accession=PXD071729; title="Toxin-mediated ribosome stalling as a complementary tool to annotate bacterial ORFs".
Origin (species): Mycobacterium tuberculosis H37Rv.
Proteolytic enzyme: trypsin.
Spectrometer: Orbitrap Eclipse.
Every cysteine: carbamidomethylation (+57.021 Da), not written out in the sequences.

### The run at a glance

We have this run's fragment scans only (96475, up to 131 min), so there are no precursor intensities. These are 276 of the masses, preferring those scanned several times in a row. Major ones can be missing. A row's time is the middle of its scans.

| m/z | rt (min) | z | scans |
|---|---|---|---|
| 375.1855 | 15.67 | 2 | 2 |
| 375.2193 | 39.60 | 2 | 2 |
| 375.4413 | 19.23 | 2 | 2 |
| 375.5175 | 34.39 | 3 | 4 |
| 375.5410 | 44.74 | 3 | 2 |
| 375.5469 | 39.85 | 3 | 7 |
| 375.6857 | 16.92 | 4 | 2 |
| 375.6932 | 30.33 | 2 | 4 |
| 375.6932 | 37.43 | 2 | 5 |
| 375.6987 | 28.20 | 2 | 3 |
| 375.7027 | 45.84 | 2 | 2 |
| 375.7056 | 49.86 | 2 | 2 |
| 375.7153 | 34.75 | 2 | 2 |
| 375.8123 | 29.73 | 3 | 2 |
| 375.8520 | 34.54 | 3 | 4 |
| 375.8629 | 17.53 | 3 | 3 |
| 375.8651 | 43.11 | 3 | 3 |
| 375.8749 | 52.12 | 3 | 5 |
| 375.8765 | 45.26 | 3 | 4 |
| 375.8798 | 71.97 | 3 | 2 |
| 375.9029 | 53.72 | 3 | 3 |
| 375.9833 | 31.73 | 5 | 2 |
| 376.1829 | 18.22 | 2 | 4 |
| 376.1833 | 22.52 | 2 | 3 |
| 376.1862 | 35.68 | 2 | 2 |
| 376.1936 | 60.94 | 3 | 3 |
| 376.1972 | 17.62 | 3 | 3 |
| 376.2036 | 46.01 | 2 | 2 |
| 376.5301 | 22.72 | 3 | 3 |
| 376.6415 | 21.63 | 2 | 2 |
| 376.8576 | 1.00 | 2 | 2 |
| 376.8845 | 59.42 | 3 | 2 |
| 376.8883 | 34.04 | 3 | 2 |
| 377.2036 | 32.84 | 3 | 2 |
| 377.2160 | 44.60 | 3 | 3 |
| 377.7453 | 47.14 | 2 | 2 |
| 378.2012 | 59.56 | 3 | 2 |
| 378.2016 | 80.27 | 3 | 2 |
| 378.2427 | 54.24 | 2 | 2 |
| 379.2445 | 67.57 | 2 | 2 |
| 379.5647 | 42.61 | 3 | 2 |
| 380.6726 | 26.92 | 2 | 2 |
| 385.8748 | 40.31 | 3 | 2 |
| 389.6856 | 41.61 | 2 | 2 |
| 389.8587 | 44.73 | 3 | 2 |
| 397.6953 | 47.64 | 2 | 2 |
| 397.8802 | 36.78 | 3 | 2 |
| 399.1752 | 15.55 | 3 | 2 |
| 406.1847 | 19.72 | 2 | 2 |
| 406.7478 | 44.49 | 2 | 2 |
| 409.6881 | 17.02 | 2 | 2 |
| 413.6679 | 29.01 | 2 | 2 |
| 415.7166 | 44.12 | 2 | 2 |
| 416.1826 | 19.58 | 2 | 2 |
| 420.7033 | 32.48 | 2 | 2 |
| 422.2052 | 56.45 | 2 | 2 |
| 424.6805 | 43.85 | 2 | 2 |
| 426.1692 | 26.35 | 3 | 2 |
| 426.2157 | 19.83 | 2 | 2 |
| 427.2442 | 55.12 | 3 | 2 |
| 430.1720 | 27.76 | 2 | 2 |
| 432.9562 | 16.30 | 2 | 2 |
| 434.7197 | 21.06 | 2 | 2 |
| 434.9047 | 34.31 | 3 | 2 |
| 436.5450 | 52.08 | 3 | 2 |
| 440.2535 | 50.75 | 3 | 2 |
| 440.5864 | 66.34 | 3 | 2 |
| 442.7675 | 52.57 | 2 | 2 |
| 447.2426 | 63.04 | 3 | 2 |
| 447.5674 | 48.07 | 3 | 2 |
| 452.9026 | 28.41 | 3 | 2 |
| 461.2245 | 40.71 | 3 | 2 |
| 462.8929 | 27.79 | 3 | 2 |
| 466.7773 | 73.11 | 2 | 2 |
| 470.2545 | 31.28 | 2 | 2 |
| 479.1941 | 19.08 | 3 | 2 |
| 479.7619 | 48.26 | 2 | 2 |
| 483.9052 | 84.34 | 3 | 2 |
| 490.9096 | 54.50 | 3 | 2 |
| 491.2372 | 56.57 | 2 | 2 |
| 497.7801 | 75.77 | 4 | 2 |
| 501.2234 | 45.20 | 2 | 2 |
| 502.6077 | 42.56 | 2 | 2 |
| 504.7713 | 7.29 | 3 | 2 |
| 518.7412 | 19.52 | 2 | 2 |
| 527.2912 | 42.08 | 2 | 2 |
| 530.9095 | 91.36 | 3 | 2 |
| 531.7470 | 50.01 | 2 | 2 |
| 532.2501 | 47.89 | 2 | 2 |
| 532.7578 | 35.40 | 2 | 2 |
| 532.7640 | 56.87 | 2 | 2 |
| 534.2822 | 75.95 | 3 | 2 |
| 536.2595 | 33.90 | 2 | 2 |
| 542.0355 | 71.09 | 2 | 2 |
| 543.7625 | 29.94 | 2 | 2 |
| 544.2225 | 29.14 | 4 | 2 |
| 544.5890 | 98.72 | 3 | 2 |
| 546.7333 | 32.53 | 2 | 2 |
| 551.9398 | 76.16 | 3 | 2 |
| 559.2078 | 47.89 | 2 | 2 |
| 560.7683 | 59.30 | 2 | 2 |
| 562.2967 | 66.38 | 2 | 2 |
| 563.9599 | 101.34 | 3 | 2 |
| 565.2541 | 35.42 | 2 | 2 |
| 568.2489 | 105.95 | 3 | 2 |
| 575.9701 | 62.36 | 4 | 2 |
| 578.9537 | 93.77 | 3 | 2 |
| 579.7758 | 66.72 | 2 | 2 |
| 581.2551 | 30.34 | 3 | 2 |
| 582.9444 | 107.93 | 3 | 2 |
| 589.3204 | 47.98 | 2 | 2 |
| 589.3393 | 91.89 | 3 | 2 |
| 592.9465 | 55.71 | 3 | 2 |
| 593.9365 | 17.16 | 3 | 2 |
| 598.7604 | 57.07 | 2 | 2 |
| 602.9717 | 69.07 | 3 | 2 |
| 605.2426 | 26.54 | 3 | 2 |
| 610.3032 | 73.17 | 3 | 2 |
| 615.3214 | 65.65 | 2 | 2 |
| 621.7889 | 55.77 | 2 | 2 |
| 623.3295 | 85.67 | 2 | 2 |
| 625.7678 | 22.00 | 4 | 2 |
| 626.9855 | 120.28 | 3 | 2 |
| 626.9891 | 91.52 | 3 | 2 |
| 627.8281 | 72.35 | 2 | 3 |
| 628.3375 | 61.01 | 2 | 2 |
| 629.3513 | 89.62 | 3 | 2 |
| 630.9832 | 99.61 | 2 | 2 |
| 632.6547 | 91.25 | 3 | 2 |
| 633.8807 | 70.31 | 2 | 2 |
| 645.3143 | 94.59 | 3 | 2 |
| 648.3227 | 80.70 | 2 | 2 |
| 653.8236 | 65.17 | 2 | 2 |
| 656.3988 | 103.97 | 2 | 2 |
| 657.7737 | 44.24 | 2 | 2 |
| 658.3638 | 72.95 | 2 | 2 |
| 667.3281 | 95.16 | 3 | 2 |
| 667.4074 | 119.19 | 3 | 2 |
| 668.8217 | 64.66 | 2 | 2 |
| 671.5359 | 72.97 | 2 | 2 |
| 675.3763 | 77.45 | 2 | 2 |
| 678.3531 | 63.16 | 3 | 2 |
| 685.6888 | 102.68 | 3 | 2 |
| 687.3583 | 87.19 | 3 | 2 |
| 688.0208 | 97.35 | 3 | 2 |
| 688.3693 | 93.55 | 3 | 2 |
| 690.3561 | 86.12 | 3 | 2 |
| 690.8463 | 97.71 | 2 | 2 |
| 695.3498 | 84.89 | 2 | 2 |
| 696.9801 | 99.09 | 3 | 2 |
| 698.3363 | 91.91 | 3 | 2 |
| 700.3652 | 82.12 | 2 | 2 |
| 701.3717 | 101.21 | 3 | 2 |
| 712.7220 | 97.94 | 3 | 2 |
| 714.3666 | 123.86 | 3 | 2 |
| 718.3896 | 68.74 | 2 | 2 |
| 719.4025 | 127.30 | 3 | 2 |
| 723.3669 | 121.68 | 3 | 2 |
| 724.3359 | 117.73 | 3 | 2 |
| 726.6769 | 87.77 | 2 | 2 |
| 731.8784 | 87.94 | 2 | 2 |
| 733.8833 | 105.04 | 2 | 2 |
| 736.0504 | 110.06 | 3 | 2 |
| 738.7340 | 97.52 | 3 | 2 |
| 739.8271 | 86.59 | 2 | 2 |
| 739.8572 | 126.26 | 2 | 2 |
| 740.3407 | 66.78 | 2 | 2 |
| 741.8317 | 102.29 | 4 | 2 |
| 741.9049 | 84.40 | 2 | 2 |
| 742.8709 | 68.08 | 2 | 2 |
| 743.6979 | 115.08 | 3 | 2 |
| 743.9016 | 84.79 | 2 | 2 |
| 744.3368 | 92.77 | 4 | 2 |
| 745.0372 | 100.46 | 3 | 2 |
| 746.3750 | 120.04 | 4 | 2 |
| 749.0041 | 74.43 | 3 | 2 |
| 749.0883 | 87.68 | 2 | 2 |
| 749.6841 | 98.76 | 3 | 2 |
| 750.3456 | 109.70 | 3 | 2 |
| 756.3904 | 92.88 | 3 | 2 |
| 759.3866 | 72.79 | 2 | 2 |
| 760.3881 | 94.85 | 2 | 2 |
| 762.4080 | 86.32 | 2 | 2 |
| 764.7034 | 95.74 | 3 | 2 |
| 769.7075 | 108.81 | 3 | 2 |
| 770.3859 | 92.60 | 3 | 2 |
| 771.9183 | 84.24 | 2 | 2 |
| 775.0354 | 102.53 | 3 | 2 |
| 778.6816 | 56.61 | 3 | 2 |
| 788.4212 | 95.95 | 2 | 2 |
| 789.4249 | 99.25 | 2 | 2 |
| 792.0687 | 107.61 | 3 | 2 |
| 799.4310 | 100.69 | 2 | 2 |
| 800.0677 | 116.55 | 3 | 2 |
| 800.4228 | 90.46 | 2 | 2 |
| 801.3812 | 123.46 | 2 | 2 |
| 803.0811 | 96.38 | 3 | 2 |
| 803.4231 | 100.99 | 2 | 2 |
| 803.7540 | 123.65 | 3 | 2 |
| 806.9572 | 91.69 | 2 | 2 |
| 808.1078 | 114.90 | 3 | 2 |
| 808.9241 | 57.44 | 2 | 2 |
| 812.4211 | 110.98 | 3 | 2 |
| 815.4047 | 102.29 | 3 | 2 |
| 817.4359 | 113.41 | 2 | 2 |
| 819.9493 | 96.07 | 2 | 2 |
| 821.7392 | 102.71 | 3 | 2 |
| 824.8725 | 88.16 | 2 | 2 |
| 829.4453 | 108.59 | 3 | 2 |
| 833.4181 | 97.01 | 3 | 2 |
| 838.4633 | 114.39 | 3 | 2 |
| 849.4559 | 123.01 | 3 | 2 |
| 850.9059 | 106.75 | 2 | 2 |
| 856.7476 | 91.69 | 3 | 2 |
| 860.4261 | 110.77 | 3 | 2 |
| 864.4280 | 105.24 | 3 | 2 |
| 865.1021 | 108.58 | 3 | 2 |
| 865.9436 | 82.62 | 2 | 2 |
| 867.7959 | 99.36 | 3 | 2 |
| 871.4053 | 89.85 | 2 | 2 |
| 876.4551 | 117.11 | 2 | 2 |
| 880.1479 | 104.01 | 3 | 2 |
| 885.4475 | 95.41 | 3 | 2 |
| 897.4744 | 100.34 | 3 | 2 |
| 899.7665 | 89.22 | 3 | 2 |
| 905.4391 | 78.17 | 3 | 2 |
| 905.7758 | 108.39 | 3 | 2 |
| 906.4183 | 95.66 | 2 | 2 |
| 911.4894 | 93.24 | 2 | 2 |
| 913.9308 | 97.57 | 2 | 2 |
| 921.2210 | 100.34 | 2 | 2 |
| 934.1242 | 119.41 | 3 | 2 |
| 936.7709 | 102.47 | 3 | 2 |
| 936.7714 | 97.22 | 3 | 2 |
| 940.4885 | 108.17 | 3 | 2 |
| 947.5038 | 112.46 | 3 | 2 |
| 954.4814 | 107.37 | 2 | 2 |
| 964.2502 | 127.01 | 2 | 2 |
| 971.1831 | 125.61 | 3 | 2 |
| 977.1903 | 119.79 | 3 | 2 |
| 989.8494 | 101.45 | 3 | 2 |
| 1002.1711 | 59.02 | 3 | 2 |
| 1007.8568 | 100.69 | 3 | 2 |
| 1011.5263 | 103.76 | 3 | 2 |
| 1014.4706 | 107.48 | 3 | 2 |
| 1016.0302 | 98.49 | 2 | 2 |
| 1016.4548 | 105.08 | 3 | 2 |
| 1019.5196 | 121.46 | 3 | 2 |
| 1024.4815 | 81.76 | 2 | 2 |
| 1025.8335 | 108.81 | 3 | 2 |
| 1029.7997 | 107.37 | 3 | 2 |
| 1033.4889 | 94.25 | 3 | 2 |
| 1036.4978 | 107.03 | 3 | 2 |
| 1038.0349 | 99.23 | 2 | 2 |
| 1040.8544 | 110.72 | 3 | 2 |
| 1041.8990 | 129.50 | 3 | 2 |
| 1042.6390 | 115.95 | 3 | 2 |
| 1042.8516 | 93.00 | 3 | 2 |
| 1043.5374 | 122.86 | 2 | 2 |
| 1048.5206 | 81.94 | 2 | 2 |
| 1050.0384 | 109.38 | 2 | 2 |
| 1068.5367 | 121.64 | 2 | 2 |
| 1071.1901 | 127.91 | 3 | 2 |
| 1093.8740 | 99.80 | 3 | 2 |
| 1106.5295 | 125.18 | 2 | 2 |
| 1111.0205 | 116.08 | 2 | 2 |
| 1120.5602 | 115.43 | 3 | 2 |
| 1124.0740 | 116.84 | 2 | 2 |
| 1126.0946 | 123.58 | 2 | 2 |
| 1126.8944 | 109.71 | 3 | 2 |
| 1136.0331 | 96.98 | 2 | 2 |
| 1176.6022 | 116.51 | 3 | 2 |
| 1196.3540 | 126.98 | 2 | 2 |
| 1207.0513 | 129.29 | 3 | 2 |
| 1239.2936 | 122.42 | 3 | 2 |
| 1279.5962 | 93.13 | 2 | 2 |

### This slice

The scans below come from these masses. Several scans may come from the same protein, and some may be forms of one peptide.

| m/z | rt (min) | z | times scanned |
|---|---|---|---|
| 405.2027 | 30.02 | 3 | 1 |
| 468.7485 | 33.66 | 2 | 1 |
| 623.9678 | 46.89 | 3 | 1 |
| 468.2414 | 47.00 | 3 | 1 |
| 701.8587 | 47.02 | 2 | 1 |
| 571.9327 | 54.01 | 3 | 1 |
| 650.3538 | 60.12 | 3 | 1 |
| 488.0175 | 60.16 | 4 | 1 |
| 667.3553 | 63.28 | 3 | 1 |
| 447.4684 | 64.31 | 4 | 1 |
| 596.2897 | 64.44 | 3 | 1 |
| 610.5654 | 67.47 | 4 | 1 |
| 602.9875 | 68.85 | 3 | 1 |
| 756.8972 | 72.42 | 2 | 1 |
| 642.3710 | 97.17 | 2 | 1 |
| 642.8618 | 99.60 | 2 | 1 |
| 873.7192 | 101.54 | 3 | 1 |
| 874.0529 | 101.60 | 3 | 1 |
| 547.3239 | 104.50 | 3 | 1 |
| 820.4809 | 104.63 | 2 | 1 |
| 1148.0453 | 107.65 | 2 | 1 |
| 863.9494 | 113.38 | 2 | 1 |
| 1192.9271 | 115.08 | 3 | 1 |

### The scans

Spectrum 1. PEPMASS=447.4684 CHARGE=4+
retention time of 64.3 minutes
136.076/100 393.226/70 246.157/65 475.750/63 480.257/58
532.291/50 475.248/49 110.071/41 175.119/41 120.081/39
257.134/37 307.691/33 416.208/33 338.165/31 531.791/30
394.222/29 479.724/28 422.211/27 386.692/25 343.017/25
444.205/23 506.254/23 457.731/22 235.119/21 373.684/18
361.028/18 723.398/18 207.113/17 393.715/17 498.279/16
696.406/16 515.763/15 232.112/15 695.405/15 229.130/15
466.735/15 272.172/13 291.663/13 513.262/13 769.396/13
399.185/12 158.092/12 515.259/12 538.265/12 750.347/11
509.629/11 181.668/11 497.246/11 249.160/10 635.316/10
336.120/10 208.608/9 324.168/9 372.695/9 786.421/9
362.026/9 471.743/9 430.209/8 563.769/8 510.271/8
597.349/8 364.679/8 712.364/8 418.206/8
Ranked matches:
  DPHTGELHAVSYSFAR, fairly confident, 90%
What each peak is: 136.08 Y immonium, 393.23 y3, 246.16 y2, 480.26 y4, 110.07 H immonium, 175.12 y1, 120.08 F immonium, 479.72 b9^2, 444.21 b8^2, 229.13 y2-NH3, 158.09 y1-NH3, 750.35 b7, 635.32 internal PHTGEL, 563.77 b11-H2O^2

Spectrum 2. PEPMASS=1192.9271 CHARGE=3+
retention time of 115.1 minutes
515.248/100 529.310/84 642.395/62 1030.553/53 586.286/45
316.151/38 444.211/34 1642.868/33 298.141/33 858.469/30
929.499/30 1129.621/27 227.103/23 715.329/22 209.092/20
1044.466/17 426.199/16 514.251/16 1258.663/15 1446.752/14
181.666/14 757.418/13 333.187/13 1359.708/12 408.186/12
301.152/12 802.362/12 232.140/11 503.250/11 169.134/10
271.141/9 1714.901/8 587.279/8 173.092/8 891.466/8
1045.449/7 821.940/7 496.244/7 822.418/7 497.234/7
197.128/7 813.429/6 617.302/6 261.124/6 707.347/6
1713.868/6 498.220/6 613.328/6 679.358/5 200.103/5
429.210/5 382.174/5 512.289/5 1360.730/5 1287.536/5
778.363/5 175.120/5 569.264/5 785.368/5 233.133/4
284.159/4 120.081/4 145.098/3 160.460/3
Ranked matches:
  [+42.0106]-TTAQAAESQNPYLEGFLAPVSTEVTATDLPVTGR, confident, 99%
What each peak is: 515.25 b5, 529.31 y5, 642.40 y6, 1030.55 y10, 586.29 b6, 316.15 b3, 444.21 b4, 1642.87 y16, 298.14 b3-H2O, 858.47 y8, 929.50 y9, 1129.62 y11, 227.10 b2-H2O, 715.33 b7, 1044.47 b10, 426.20 b4-H2O, 514.25 internal PVSTE, 1258.66 y12, 1446.75 y14, 757.42 y7, 333.19 y3, 1359.71 y13, 301.15 internal TAQ, 802.36 b8, 232.14 y2, 503.25 internal PYLE, 169.13 internal PV-CO, 271.14 internal AQA, 173.09 internal TA, 821.94 y16^2, 497.23 b5-H2O, 197.13 internal PV, 813.43 y16-NH3^2, 261.12 internal PY, 498.22 b5-NH3, 200.10 internal AQ, 512.29 y5-NH3, 1287.54 b12-NH3, 175.12 y1, 569.26 b6-NH3, 284.16 internal PVS, 120.08 F immonium, 145.10 internal TA-CO

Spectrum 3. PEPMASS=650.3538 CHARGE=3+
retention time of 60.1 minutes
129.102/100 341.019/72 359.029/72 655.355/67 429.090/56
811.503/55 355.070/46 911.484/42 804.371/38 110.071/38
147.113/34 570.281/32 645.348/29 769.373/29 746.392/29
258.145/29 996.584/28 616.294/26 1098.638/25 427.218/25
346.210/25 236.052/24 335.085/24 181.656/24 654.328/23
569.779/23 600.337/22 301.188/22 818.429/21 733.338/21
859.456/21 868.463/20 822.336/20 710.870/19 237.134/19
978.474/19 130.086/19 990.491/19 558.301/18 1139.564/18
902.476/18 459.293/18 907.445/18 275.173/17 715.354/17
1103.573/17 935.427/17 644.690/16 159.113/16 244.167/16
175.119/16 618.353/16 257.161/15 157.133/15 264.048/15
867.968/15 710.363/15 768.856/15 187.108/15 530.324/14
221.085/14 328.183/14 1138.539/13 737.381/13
Ranked matches:
  KSVADDVHTGQPALALAQK, confident, 99%
What each peak is: 129.10 y1-H2O, 811.50 y8, 110.07 H immonium, 147.11 y1, 570.28 b11^2 isotope, 258.15 y2-NH3, 996.58 y10, 616.29 b6, 346.21 y3, 569.78 b11^2, 710.87 b14^2 isotope, 130.09 y1-NH3, 902.48 y18-NH3^2, 459.29 y4, 275.17 y2, 715.35 b7, 257.16 y2-H2O, 710.36 b14^2, 530.32 y5, 1138.54 b11, 737.38 b15-NH3^2
Further peaks fit a co-eluting peptide: YHEYGTAIM[+15.9949]VNPPGTQR/3 at m/z 650.64, with 175.12 y1, 558.30 y5, 655.36 y6, 822.34 b7, 868.46 y8, 935.43 b8

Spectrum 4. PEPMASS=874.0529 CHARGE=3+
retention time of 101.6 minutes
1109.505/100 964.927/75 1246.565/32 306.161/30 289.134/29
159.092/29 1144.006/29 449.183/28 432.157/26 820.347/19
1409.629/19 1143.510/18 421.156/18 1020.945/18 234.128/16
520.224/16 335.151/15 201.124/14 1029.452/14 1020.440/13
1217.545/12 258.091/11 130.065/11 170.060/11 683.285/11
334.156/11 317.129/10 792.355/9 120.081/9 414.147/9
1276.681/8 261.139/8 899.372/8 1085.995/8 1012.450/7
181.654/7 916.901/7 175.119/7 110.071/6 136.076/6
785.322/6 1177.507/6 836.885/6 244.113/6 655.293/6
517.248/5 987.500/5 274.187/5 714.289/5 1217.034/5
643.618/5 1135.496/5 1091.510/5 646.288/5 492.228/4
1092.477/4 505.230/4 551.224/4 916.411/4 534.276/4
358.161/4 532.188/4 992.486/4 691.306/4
Ranked matches:
  WFDIEPCYVYHPLNAYSECR at M+1, confident, 99%
What each peak is: 1109.51 y9, 964.93 y15^2, 1246.57 y10, 306.16 a2, 159.09 W immonium, 1144.01 y18^2 isotope, 449.18 b3, 820.35 internal PCYVYH, 1409.63 y11, 1143.51 y18^2, 421.16 internal PCY, 1020.95 y16-NH3^2, 520.22 internal PCYV, 335.15 y2, 1029.45 y16^2, 1020.44 y16-H2O^2, 1217.55 y19^2 isotope, 258.09 internal PC, 683.29 internal PCYVY, 334.16 b2, 120.08 F immonium, 899.37 y7, 1086.00 y17^2, 1012.45 y8, 175.12 y1, 110.07 H immonium, 136.08 Y immonium, 785.32 y6, 714.29 y5, 1217.03 y19^2, 1091.51 y9-H2O, 1092.48 y9-NH3, 505.23 internal FDIE, 551.22 y4, 916.41 y14^2, 358.16 internal DIE, 691.31 b5

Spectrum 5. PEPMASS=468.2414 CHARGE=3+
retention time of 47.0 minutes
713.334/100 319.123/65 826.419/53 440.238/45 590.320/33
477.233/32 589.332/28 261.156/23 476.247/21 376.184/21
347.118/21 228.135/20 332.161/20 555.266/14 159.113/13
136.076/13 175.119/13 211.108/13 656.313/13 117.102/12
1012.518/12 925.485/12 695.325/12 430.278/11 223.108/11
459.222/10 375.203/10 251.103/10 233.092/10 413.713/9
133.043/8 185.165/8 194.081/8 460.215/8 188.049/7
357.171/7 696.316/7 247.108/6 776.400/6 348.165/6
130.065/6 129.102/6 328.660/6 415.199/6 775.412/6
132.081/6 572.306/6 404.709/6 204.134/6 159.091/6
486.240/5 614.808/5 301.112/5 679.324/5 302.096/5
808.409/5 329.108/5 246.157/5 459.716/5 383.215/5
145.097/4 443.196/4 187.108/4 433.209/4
Ranked matches:
  VQYSVIGTDGHAR, confident, 99%
What each peak is: 713.33 y7, 826.42 y8, 440.24 y4, 228.14 b2, 555.27 y5, 159.11 internal SV-CO, 136.08 Y immonium, 175.12 y1, 211.11 b2-NH3, 656.31 y6, 1012.52 y10, 925.49 y9, 695.33 y7-H2O, 223.11 internal YS-CO, 251.10 internal YS, 233.09 internal YS-H2O, 413.71 y8^2, 357.17 y7^2, 348.17 y7-H2O^2, 328.66 y6^2, 404.71 y8-H2O^2, 614.81 b12^2, 808.41 y8-H2O, 246.16 y2, 383.22 y3, 187.11 internal SV
Further peaks fit a co-eluting peptide: CWITNGGK/2 at m/z 468.22, with 204.13 y2, 261.16 y3, 347.12 b2, 476.25 y5, 589.33 y6, 775.41 y7

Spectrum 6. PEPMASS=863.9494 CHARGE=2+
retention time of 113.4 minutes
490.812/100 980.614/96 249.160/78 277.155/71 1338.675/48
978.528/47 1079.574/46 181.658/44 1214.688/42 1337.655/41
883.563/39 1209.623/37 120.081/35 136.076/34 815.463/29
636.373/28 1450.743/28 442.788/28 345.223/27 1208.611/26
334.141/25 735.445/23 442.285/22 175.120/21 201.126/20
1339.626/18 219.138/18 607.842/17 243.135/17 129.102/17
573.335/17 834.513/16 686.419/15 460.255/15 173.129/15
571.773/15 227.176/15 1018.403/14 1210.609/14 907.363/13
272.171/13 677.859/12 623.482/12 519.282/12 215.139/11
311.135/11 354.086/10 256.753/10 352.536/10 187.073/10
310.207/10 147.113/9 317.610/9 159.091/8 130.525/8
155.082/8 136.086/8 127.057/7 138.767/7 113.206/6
Ranked matches:
  YLLEETYELLDAVR, confident, 99%
What each peak is: 249.16 a2, 277.16 b2, 978.53 y8, 1079.57 y9, 1337.66 y11, 1209.62 y10 isotope, 136.08 Y immonium, 815.46 y7, 1450.74 y12, 345.22 y3, 1208.61 y10, 175.12 y1, 573.34 y5, 686.42 y6, 460.26 y4, 519.28 b4

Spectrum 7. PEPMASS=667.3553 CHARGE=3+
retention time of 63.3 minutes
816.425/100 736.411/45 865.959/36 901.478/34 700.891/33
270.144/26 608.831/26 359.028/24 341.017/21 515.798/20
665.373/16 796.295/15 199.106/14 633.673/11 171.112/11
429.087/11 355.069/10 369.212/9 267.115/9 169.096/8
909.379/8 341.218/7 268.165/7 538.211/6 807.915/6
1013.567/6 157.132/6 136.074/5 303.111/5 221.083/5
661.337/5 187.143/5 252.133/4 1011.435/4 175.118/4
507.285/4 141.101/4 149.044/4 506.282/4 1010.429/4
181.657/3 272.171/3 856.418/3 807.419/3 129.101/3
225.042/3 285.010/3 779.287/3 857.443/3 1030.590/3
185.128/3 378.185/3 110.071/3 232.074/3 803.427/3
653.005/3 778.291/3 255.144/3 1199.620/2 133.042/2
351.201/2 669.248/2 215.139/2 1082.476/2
Ranked matches:
  TPAVCAALGEPISARPHPR, confident, 99%
What each peak is: 816.43 y15^2, 736.41 y14^2, 865.96 y16^2, 901.48 y17^2, 700.89 y13^2, 270.14 b3, 608.83 y11^2, 515.80 y9^2, 665.37 y12^2, 199.11 b2, 633.67 y18^3, 171.11 a2, 369.21 b4, 169.10 internal PA, 341.22 a4, 268.17 internal PAV, 807.92 y15-NH3^2, 1013.57 y9-NH3, 157.13 internal AL-CO, 303.11 internal CAA, 252.13 b3-H2O, 175.12 y1, 507.29 y9-NH3^2, 141.10 internal PA-CO, 506.28 y4, 272.17 y2, 807.42 y15-H2O^2, 857.44 y16-NH3^2, 1030.59 y9, 185.13 internal AL, 110.07 H immonium, 232.07 internal CA, 803.43 y7-NH3, 255.14 y2-NH3, 1199.62 y11-NH3, 133.04 C(cam) immonium, 351.20 b4-H2O

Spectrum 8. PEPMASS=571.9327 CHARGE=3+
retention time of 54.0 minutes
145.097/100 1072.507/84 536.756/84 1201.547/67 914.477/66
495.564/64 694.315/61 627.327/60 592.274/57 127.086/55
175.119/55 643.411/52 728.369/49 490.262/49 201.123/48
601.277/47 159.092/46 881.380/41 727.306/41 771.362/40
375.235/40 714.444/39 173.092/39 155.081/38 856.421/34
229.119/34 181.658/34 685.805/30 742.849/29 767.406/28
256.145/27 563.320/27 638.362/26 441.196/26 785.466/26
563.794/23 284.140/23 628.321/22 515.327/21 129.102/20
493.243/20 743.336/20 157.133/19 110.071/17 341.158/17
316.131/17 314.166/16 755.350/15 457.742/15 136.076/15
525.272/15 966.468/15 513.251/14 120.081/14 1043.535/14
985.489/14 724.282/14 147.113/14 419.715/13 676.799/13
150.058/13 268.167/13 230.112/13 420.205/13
Ranked matches:
  TAGPWESEQTHDSLR, confident, 99%
What each peak is: 145.10 a2, 1072.51 y9, 536.76 y9^2, 1201.55 y10, 495.56 y12^3, 694.32 y11^2, 627.33 y5, 592.27 y10-H2O^2, 175.12 y1, 728.37 y6, 490.26 y4, 201.12 internal SL, 601.28 y10^2, 159.09 W immonium, 771.36 y13^2, 375.24 y3, 173.09 b2, 155.08 b2-H2O, 856.42 y7, 685.81 y11-NH3^2, 742.85 y12^2, 256.15 internal PW-CO, 284.14 internal PW, 493.24 y8^2, 110.07 H immonium, 316.13 internal WE, 314.17 y5^2, 513.25 b5, 985.49 y8, 419.72 y7-H2O^2, 230.11 b3, 420.21 y7-NH3^2

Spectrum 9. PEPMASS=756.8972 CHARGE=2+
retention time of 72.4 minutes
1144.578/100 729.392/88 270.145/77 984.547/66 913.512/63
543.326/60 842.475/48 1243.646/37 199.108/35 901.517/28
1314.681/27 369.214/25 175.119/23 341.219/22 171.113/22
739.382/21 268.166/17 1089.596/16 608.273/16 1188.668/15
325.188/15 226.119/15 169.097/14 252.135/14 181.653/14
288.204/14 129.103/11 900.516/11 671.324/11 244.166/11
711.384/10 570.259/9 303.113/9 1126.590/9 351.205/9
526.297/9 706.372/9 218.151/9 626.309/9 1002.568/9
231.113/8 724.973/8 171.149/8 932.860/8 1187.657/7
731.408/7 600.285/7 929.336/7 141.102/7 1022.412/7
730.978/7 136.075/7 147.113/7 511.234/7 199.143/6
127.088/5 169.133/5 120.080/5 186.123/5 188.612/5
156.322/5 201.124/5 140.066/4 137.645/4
Against scan 7, this peptide measures about 487.26 Da lighter. The peaks in common include scan 7's b2, b3, b4 and y1. Moved by the same mass: scan 7's y9 to 543.33 (y5 here).
Ranked matches:
  TPAVCAALGEPISAR, confident, 99%
What each peak is: 1144.58 y11, 729.39 y7, 270.15 b3, 984.55 y10, 913.51 y9, 543.33 y5, 842.48 y8, 1243.65 y12, 199.11 b2, 1314.68 y13, 369.21 b4, 175.12 y1, 341.22 a4, 171.11 a2, 268.17 internal PAV, 169.10 internal PA, 252.14 b3-H2O, 671.32 b7, 711.38 y7-H2O, 303.11 internal CAA, 351.21 b4-H2O, 526.30 y5-NH3, 706.37 y14^2, 600.29 b6, 141.10 internal PA-CO, 511.23 b5-H2O, 201.12 internal IS

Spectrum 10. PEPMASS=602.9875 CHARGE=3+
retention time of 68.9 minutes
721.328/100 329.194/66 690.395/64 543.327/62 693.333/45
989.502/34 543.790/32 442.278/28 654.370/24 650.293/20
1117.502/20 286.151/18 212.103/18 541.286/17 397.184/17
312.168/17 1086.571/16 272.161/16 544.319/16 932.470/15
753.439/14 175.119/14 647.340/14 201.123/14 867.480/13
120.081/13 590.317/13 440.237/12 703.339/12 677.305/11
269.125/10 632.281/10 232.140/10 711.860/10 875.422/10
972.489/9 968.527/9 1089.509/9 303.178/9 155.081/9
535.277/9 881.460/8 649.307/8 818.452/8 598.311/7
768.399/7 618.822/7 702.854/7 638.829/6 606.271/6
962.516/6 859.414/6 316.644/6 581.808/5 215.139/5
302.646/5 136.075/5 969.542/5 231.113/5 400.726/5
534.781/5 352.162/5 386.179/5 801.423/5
Ranked matches:
  TGIIEGGPNTNVLTHAGR, confident, 99%
What each peak is: 654.37 y6, 286.15 y3-NH3, 212.10 internal GGP, 541.29 y5, 272.16 b3, 753.44 y7, 175.12 y1, 647.34 y13^2, 867.48 y8, 590.32 y11^2, 440.24 y4, 269.13 internal GPN, 232.14 y2, 711.86 y14^2, 968.53 y9, 303.18 y3, 768.40 y15^2, 618.82 y12^2, 702.85 y14-H2O^2, 638.83 y13-NH3^2, 581.81 y11-NH3^2
Further peaks fit a co-eluting peptide: DRNYTAPGGGQFTLPGR/3 at m/z 602.97, with 329.19 y3, 386.18 b3, 442.28 y4, 543.33 y5, 650.29 b5, 690.40 y6, 721.33 b6, 818.45 y7, 1086.57 y11, 1117.50 b11

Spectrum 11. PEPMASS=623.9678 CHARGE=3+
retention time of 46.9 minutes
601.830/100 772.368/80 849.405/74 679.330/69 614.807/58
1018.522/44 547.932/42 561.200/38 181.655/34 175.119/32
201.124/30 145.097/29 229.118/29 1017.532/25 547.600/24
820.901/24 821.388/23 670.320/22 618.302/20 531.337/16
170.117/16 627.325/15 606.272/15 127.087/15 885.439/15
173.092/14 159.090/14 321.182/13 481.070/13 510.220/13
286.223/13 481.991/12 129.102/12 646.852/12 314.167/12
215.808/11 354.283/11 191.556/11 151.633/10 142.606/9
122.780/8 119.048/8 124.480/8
Relative to scan 8, this peptide measures about 156.11 Da heavier. Shared peaks include that scan's b2 and y1. Moved by the same mass, divided by the ion's charge: that scan's y3 to 531.34 (y4 here), y9^2 to 614.81 (y10^2 here), y10^2 to 679.33 (y11^2 here), y11^2 to 772.37 (y12^2 here), y12^2 to 820.90 (y13^2 here).
Ranked matches:
  TAGPWESEQTHDSLRR, fairly confident, 90%
What each peak is: 772.37 y12^2, 849.41 y14^2, 679.33 y11^2, 614.81 y10^2, 547.93 y13^3 isotope, 175.12 y1, 201.12 internal SL, 145.10 a2, 547.60 y13^3, 820.90 y13^2, 670.32 y11-H2O^2, 618.30 precursor-NH3^3, 531.34 y4, 173.09 b2, 159.09 W immonium

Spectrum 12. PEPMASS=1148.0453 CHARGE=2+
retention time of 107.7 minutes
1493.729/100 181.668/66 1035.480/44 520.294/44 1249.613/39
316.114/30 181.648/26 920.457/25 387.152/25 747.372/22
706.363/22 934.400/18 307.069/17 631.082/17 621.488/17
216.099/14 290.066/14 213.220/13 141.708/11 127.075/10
Ranked matches:
  IAEDASQSPFTIDDVADTLMR, fairly confident, 90%
What each peak is: 1493.73 y13, 1035.48 y9, 520.29 y4, 1249.61 y11, 316.11 internal AED, 920.46 y8, 387.15 internal AEDA, 747.37 y13^2, 706.36 y6, 216.10 internal SQ

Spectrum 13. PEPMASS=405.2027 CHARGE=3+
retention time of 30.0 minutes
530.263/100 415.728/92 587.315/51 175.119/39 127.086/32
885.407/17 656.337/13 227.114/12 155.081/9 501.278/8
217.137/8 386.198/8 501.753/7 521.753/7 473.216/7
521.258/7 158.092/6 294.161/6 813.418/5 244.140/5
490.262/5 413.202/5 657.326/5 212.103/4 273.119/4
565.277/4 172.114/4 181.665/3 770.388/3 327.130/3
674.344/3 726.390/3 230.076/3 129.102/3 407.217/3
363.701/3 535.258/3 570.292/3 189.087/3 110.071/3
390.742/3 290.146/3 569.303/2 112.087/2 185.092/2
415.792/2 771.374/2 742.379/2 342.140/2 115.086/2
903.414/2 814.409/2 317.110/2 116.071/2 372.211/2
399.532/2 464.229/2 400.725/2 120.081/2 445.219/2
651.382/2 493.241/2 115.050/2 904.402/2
Ranked matches:
  GPGGDSRPSLDR, confident, 99%
What each peak is: 530.26 y10^2, 415.73 y7^2, 587.32 y5, 175.12 y1, 127.09 a2, 155.08 b2, 386.20 y11^3, 501.75 y9^2, 521.75 y10-NH3^2, 521.26 y10-H2O^2, 158.09 y1-NH3, 294.16 y5^2, 813.42 y7-NH3, 244.14 internal SR, 490.26 y4, 413.20 internal PSLD, 212.10 b3, 273.12 y2-NH3, 327.13 internal PGGD, 726.39 y6-NH3, 230.08 internal GGD, 407.22 y7-NH3^2, 363.70 y6-NH3^2, 570.29 y5-NH3, 290.15 y2, 569.30 y5-H2O, 112.09 R-NH3 immonium, 185.09 internal PS, 317.11 internal GGDS, 372.21 y6^2, 493.24 y9-NH3^2, 115.05 internal GG

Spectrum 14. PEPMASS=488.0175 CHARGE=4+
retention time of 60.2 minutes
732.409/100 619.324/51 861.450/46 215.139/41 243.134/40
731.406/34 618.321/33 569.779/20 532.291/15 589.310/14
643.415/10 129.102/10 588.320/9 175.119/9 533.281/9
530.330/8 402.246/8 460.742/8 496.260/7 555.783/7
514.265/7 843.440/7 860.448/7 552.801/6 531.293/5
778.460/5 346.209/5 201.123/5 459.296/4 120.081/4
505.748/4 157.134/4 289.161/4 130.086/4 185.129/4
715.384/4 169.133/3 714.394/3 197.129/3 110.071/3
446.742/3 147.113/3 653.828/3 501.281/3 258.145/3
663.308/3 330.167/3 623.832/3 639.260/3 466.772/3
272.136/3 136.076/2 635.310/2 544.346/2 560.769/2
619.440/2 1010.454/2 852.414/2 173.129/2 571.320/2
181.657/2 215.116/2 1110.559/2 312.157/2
The same neutral mass as scan 3, in a different charge state and at about the same time. Recurring here: that scan's b11^2, y1, y3, y4 and y5.
Ranked matches:
  KSVADDVHTGQPALALAQK, fairly confident, 90%
What each peak is: 569.78 b11^2, 643.42 y6, 129.10 y1-H2O, 530.33 y5, 346.21 y3, 459.30 y4, 505.75 b10^2, 130.09 y1-NH3, 110.07 H immonium, 147.11 y1, 653.83 b13^2, 258.15 y2-NH3, 560.77 b11-H2O^2
Further peaks fit a co-eluting peptide: IEISELNR/2 at m/z 487.27, with 175.12 y1, 243.13 b2, 289.16 y2, 402.25 y3, 531.29 y4, 618.32 y5, 731.41 y6, 860.45 y7

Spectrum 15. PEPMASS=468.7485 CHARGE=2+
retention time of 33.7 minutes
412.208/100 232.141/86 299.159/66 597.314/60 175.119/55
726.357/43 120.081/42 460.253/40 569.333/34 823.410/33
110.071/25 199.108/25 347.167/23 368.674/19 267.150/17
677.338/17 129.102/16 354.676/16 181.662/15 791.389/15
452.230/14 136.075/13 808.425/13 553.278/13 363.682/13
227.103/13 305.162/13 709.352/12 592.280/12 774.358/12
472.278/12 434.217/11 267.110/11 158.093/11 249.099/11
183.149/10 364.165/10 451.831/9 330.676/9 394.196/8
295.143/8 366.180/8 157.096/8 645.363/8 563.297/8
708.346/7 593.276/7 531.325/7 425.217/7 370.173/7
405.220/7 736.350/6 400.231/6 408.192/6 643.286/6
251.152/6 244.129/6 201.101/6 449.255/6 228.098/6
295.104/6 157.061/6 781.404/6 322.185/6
Ranked matches:
  IPEHLDGR, confident, 99%
What each peak is: 412.21 y7^2, 232.14 y2, 299.16 y5^2, 597.31 y5, 175.12 y1, 726.36 y6, 460.25 y4, 823.41 y7, 110.07 H immonium, 199.11 internal PE-CO, 347.17 y3, 354.68 y6-H2O^2, 363.68 y6^2, 227.10 internal PE, 267.11 internal EH, 158.09 y1-NH3, 249.10 internal EH-H2O, 183.15 a2, 364.17 internal PEH, 366.18 internal HLD, 708.35 y6-H2O, 251.15 internal HL

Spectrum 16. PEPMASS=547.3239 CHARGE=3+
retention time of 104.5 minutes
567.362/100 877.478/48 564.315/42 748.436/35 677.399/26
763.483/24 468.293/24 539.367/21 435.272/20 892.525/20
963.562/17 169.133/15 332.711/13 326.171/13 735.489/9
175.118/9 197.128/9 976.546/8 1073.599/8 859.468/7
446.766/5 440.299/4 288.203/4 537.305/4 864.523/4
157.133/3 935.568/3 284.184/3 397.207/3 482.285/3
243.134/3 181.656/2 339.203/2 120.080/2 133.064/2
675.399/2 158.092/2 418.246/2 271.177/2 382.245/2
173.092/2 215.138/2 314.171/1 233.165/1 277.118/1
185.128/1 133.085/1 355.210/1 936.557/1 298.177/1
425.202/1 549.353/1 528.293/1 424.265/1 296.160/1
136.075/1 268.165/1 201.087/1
Ranked matches:
  RPTLVPVEAIEFLR, confident, 99%
What each peak is: 567.36 b5, 877.48 y7, 564.32 y4, 748.44 y6, 677.40 y5, 763.48 b7, 468.29 b4, 539.37 a5, 435.27 y3, 892.53 b8, 963.56 b9, 169.13 internal VP-CO, 332.71 b6^2, 326.17 internal PVE, 735.49 a7, 175.12 y1, 197.13 internal VP, 976.55 y8, 1073.60 y9, 859.47 y7-H2O, 446.77 b8^2, 440.30 a4, 288.20 y2, 537.31 y9^2, 157.13 internal AI-CO, 935.57 a9, 284.18 b5^2, 397.21 internal PVEA, 482.29 b9^2, 243.13 internal IE, 339.20 y5^2, 120.08 F immonium, 158.09 y1-NH3, 418.25 y3-NH3, 271.18 y2-NH3, 382.25 b7^2, 173.09 internal EA-CO, 215.14 internal TL, 314.17 internal EAI, 277.12 internal EF, 185.13 internal AI, 355.21 b3, 549.35 b5-H2O, 528.29 y9-H2O^2, 296.16 internal EAI-H2O, 201.09 internal EA

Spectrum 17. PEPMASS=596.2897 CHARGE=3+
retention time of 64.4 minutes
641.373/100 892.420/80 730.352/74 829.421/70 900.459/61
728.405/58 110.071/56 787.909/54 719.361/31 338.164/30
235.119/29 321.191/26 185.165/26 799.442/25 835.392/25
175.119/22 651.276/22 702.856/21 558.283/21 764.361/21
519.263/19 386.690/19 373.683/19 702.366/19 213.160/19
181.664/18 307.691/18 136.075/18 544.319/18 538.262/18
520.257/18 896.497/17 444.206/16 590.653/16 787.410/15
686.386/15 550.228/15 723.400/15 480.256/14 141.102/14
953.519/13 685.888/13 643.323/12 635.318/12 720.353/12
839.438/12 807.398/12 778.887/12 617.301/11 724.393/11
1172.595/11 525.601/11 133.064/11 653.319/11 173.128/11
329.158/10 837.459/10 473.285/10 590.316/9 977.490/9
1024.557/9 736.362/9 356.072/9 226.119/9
The same neutral mass as scan 1, in a different charge state and at about the same time. The peaks in common include scan 1's b8^2, y1 and y4.
Ranked matches:
  DPHTGELHAVSYSFAR, confident, 99%
What each peak is: 730.35 y6, 829.42 y7, 900.46 y8, 110.07 H immonium, 719.36 y13^2, 175.12 y1, 519.26 y9^2, 136.08 Y immonium, 520.26 b10-H2O^2, 444.21 b8^2, 480.26 y4, 643.32 y5, 635.32 internal PHTGEL, 778.89 y14-H2O^2
Further peaks fit a co-eluting peptide: DRYDTIAGPASPAANLR/3 at m/z 596.64, with 473.29 y4, 544.32 y5, 550.23 b4, 641.37 y6, 651.28 b5, 728.41 y7, 764.36 b6, 799.44 y8, 835.39 b7, 892.42 b8, 896.50 y9, 953.52 y10, 1024.56 y11

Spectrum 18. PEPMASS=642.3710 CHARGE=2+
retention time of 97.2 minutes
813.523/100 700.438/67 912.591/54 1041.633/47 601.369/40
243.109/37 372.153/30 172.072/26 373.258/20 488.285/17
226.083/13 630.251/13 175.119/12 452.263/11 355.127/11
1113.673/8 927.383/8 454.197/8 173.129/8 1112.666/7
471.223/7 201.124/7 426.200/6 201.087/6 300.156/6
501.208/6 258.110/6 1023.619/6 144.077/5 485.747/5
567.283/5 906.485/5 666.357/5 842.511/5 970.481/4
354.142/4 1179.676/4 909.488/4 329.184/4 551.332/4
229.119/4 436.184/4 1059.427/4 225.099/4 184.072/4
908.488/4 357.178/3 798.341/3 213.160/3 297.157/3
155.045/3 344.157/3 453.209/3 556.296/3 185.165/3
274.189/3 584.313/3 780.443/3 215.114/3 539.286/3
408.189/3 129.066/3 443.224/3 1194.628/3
Ranked matches:
  NGAEVLVLDVVR, confident, 99%
What each peak is: 813.52 y7, 700.44 y6, 912.59 y8, 1041.63 y9, 601.37 y5, 243.11 b3, 372.15 b4, 172.07 b2, 373.26 y3, 488.29 y4, 226.08 b3-NH3, 175.12 y1, 355.13 b4-NH3, 1113.67 y10 isotope, 454.20 b5-NH3, 1112.67 y10, 471.22 b5, 201.12 internal EV-CO, 201.09 internal AE, 300.16 internal AEV, 258.11 internal GAE, 1023.62 y9-H2O, 144.08 a2, 567.28 b6-NH3, 354.14 b4-H2O, 229.12 internal EV, 225.10 b3-H2O, 357.18 internal GAEV, 213.16 internal VL, 155.05 b2-NH3, 344.16 a4, 453.21 b5-H2O, 185.17 internal VL-CO, 274.19 y2, 215.11 a3, 129.07 internal GA, 443.22 a5
Further peaks fit a co-eluting peptide: RNDDEPAEMLSIADVEIDVPAHK/4 at m/z 641.81, with 452.26 y4, 501.21 b4, 551.33 y5, 630.25 b5, 666.36 y6, 798.34 b7, 908.49 y8, 927.38 b8

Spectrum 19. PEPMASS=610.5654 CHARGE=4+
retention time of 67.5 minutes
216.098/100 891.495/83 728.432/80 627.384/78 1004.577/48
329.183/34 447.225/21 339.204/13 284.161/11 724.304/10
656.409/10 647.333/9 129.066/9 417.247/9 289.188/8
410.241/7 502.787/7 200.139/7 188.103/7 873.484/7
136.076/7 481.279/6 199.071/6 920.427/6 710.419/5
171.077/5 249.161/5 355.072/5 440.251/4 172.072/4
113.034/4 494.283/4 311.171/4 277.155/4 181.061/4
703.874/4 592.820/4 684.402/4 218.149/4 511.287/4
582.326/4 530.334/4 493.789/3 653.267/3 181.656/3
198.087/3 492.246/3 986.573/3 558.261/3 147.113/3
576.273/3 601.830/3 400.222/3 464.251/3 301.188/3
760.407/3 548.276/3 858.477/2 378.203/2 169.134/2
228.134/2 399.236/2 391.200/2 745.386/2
Ranked matches:
  SAHAGNDAPVLLSSDPNHPAVITR, fairly confident, 90%
What each peak is: 1004.58 y9, 724.30 b8, 656.41 y6, 647.33 y12^2, 502.79 y9^2, 920.43 b10, 703.87 y13^2, 493.79 y9-H2O^2, 653.27 b7, 760.41 y14^2, 858.48 y16^2
Further peaks fit a co-eluting peptide: TNLYTPLQAAK/2 at m/z 610.34, with 147.11 y1, 216.10 b2, 218.15 y2, 289.19 y3, 329.18 b3, 417.25 y4, 492.25 b4, 530.33 y5, 627.38 y6, 728.43 y7, 891.50 y8

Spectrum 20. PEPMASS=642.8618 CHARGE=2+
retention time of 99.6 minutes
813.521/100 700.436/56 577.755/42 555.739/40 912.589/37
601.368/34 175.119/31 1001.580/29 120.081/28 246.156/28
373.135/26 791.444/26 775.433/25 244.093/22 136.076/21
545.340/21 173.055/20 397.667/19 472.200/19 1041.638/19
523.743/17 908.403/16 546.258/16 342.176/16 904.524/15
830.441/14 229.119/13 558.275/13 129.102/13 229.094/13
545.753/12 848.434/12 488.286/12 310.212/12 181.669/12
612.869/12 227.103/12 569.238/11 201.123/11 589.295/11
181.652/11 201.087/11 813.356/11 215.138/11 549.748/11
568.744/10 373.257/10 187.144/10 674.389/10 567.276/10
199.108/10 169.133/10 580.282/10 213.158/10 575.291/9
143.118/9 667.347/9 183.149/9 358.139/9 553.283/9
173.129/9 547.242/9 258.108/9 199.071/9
Relative to scan 18, this peptide measures about 0.98 Da heavier. Recurring here: scan 18's y1, y3, y4, y5, y6, y7, y8 and y9. Moved by the same mass: scan 18's b2 to 173.06, b3 to 244.09, b4 to 373.14, b5 to 472.20.
Ranked matches:
  N[+0.9840]GAEVLVLDVVR, confident, 99%
What each peak is: 813.52 y7, 700.44 y6, 912.59 y8, 601.37 y5, 175.12 y1, 373.14 b4, 244.09 b3, 173.06 b2, 472.20 b5, 1041.64 y9, 488.29 y4, 373.26 y3, 567.28 b6-H2O, 258.11 internal GAE

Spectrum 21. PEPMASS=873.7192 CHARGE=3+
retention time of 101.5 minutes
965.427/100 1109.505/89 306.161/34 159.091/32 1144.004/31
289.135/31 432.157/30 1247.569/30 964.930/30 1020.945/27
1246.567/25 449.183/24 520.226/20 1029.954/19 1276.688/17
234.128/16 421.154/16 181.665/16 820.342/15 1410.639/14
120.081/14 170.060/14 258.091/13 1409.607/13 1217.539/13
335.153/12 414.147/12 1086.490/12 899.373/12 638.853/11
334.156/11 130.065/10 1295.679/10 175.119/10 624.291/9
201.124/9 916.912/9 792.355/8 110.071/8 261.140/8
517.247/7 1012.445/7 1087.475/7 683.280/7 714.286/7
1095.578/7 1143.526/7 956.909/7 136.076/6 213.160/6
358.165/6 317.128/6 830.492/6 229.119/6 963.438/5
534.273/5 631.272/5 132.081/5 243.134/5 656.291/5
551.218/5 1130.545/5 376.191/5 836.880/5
Ranked matches:
  WFDIEPCYVYHPLNAYSECR, confident, 99%
What each peak is: 1109.51 y9, 306.16 a2, 159.09 W immonium, 1247.57 y10 isotope, 964.93 y15^2, 1020.95 y16-NH3^2, 1246.57 y10, 449.18 b3, 520.23 internal PCYV, 421.15 internal PCY, 820.34 internal PCYVYH, 120.08 F immonium, 1409.61 y11, 335.15 y2, 899.37 y7, 334.16 b2, 175.12 y1, 110.07 H immonium, 1012.45 y8, 714.29 y5, 136.08 Y immonium, 551.22 y4

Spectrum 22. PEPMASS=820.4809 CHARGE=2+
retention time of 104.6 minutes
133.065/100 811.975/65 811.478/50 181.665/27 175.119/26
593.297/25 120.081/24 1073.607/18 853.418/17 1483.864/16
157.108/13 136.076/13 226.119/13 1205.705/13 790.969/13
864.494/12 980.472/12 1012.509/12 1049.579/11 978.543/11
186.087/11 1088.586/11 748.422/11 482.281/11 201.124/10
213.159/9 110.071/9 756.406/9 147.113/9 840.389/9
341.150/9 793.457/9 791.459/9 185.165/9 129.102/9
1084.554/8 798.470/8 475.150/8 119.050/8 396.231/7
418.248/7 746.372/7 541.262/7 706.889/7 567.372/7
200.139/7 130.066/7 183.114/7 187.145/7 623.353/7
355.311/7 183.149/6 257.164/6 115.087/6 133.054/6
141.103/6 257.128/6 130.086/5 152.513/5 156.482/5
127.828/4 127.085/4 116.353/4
The same neutral mass as scan 16, in a different charge state and at about the same time. Recurring here: that scan's b5, b9^2, y1, y6 and y9.
Ranked matches:
  RPTLVPVEAIEFLR, fairly confident, 90%
What each peak is: 811.98 precursor-NH3^2, 811.48 precursor-H2O^2, 175.12 y1, 120.08 F immonium, 1073.61 y9, 1483.86 y13, 157.11 y1-H2O, 1205.71 b11, 748.42 y6, 482.28 b9^2, 418.25 y3-NH3, 567.37 b5
Further peaks fit a co-eluting peptide: TTVALHAVANAQAAGGVAAFIDAEHALDPDYAK/4 at m/z 820.42, with 147.11 y1, 593.30 y5, 623.35 b6, 793.46 b8, 864.49 b9, 978.54 b10, 1049.58 b11

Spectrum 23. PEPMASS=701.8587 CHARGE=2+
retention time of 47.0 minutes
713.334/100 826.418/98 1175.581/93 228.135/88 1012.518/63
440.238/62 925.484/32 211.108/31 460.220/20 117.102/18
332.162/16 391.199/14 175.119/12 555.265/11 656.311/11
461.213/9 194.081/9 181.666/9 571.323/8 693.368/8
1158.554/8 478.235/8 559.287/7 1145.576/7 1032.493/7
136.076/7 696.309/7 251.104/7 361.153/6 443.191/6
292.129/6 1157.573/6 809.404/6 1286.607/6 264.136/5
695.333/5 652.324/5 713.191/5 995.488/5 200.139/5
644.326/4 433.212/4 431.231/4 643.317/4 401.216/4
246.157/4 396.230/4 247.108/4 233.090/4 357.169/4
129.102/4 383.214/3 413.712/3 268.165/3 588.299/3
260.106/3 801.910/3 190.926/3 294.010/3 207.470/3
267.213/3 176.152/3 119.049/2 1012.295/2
Same neutral mass as scan 5, at another charge and at about the same time. Recurring here: that scan's y5, y6, y7, y7^2, y8, y8^2, y9 and y10.
Ranked matches:
  VQYSVIGTDGHAR, confident, 99%
What each peak is: 713.33 y7, 826.42 y8, 1175.58 y11, 228.14 b2, 1012.52 y10, 440.24 y4, 925.48 y9, 211.11 b2-NH3, 460.22 b4-H2O, 391.20 b3, 175.12 y1, 555.27 y5, 656.31 y6, 1158.55 y11-NH3, 478.24 b4, 559.29 b5-H2O, 136.08 Y immonium, 696.31 y7-NH3, 251.10 internal YS, 292.13 internal QY, 1286.61 y12-NH3, 264.14 internal QY-CO, 652.32 y12^2, 995.49 y10-NH3, 200.14 a2, 643.32 y12-H2O^2, 246.16 y2, 233.09 internal YS-H2O, 357.17 y7^2, 383.21 y3, 413.71 y8^2, 588.30 y11^2

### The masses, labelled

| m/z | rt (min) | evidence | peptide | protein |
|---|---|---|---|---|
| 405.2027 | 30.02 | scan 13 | GPGGDSRPSLDR | Rv0654 |
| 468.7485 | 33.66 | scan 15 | IPEHLDGR | Rv0654 |
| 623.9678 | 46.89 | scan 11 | TAGPWESEQTHDSLRR | mazG |
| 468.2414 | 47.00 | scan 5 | VQYSVIGTDGHAR | Rv0654 |
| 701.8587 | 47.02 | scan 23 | VQYSVIGTDGHAR | Rv0654 |
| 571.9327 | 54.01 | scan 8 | TAGPWESEQTHDSLR | mazG |
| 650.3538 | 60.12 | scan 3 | KSVADDVHTGQPALALAQK | mazG |
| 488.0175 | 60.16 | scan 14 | KSVADDVHTGQPALALAQK | mazG |
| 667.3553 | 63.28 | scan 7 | TPAVCAALGEPISARPHPR | Rv0654 |
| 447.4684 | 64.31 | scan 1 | DPHTGELHAVSYSFAR | Rv0654 |
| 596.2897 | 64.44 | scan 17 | DPHTGELHAVSYSFAR | Rv0654 |
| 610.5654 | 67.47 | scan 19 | SAHAGNDAPVLLSSDPNHPAVITR | mazG |
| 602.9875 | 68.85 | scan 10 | TGIIEGGPNTNVLTHAGR | Rv0654 |
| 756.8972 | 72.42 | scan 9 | TPAVCAALGEPISAR | Rv0654 |
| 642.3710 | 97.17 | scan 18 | NGAEVLVLDVVR | Rv0654 |
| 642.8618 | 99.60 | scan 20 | N[+0.9840]GAEVLVLDVVR | Rv0654 |
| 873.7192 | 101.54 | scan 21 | WFDIEPCYVYHPLNAYSECR | Rv0654 |
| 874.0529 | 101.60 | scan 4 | WFDIEPCYVYHPLNAYSECR at M+1 | Rv0654 |
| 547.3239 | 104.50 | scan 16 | RPTLVPVEAIEFLR | mazG |
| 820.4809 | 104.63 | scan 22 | RPTLVPVEAIEFLR | mazG |
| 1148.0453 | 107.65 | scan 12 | IAEDASQSPFTIDDVADTLMR | mazG |
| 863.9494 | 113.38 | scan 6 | YLLEETYELLDAVR | mazG |
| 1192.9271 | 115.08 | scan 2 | [+42.0106]-TTAQAAESQNPYLEGFLAPVSTEVTATDLPVTGR | Rv0654 |

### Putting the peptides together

- Scans 1, 2, 4, 5, 7, 9, 10, 13, 15, 17, 18, 20, 21 and 23: 10 peptides of Carotenoid cleavage oxygenase (Rv0654, P9WPR5). These scans cover residues 2-43, 89-125, 166-181, 185-197, 304-335 and 346-357 of its 501 residues.
- Scans 3, 6, 8, 11, 12, 14, 16, 19 and 22: 7 peptides of Nucleoside triphosphate pyrophosphohydrolase (mazG, P96379). These scans cover residues 10-23, 45-68, 99-128, 152-172 and 207-225 of its 325 residues.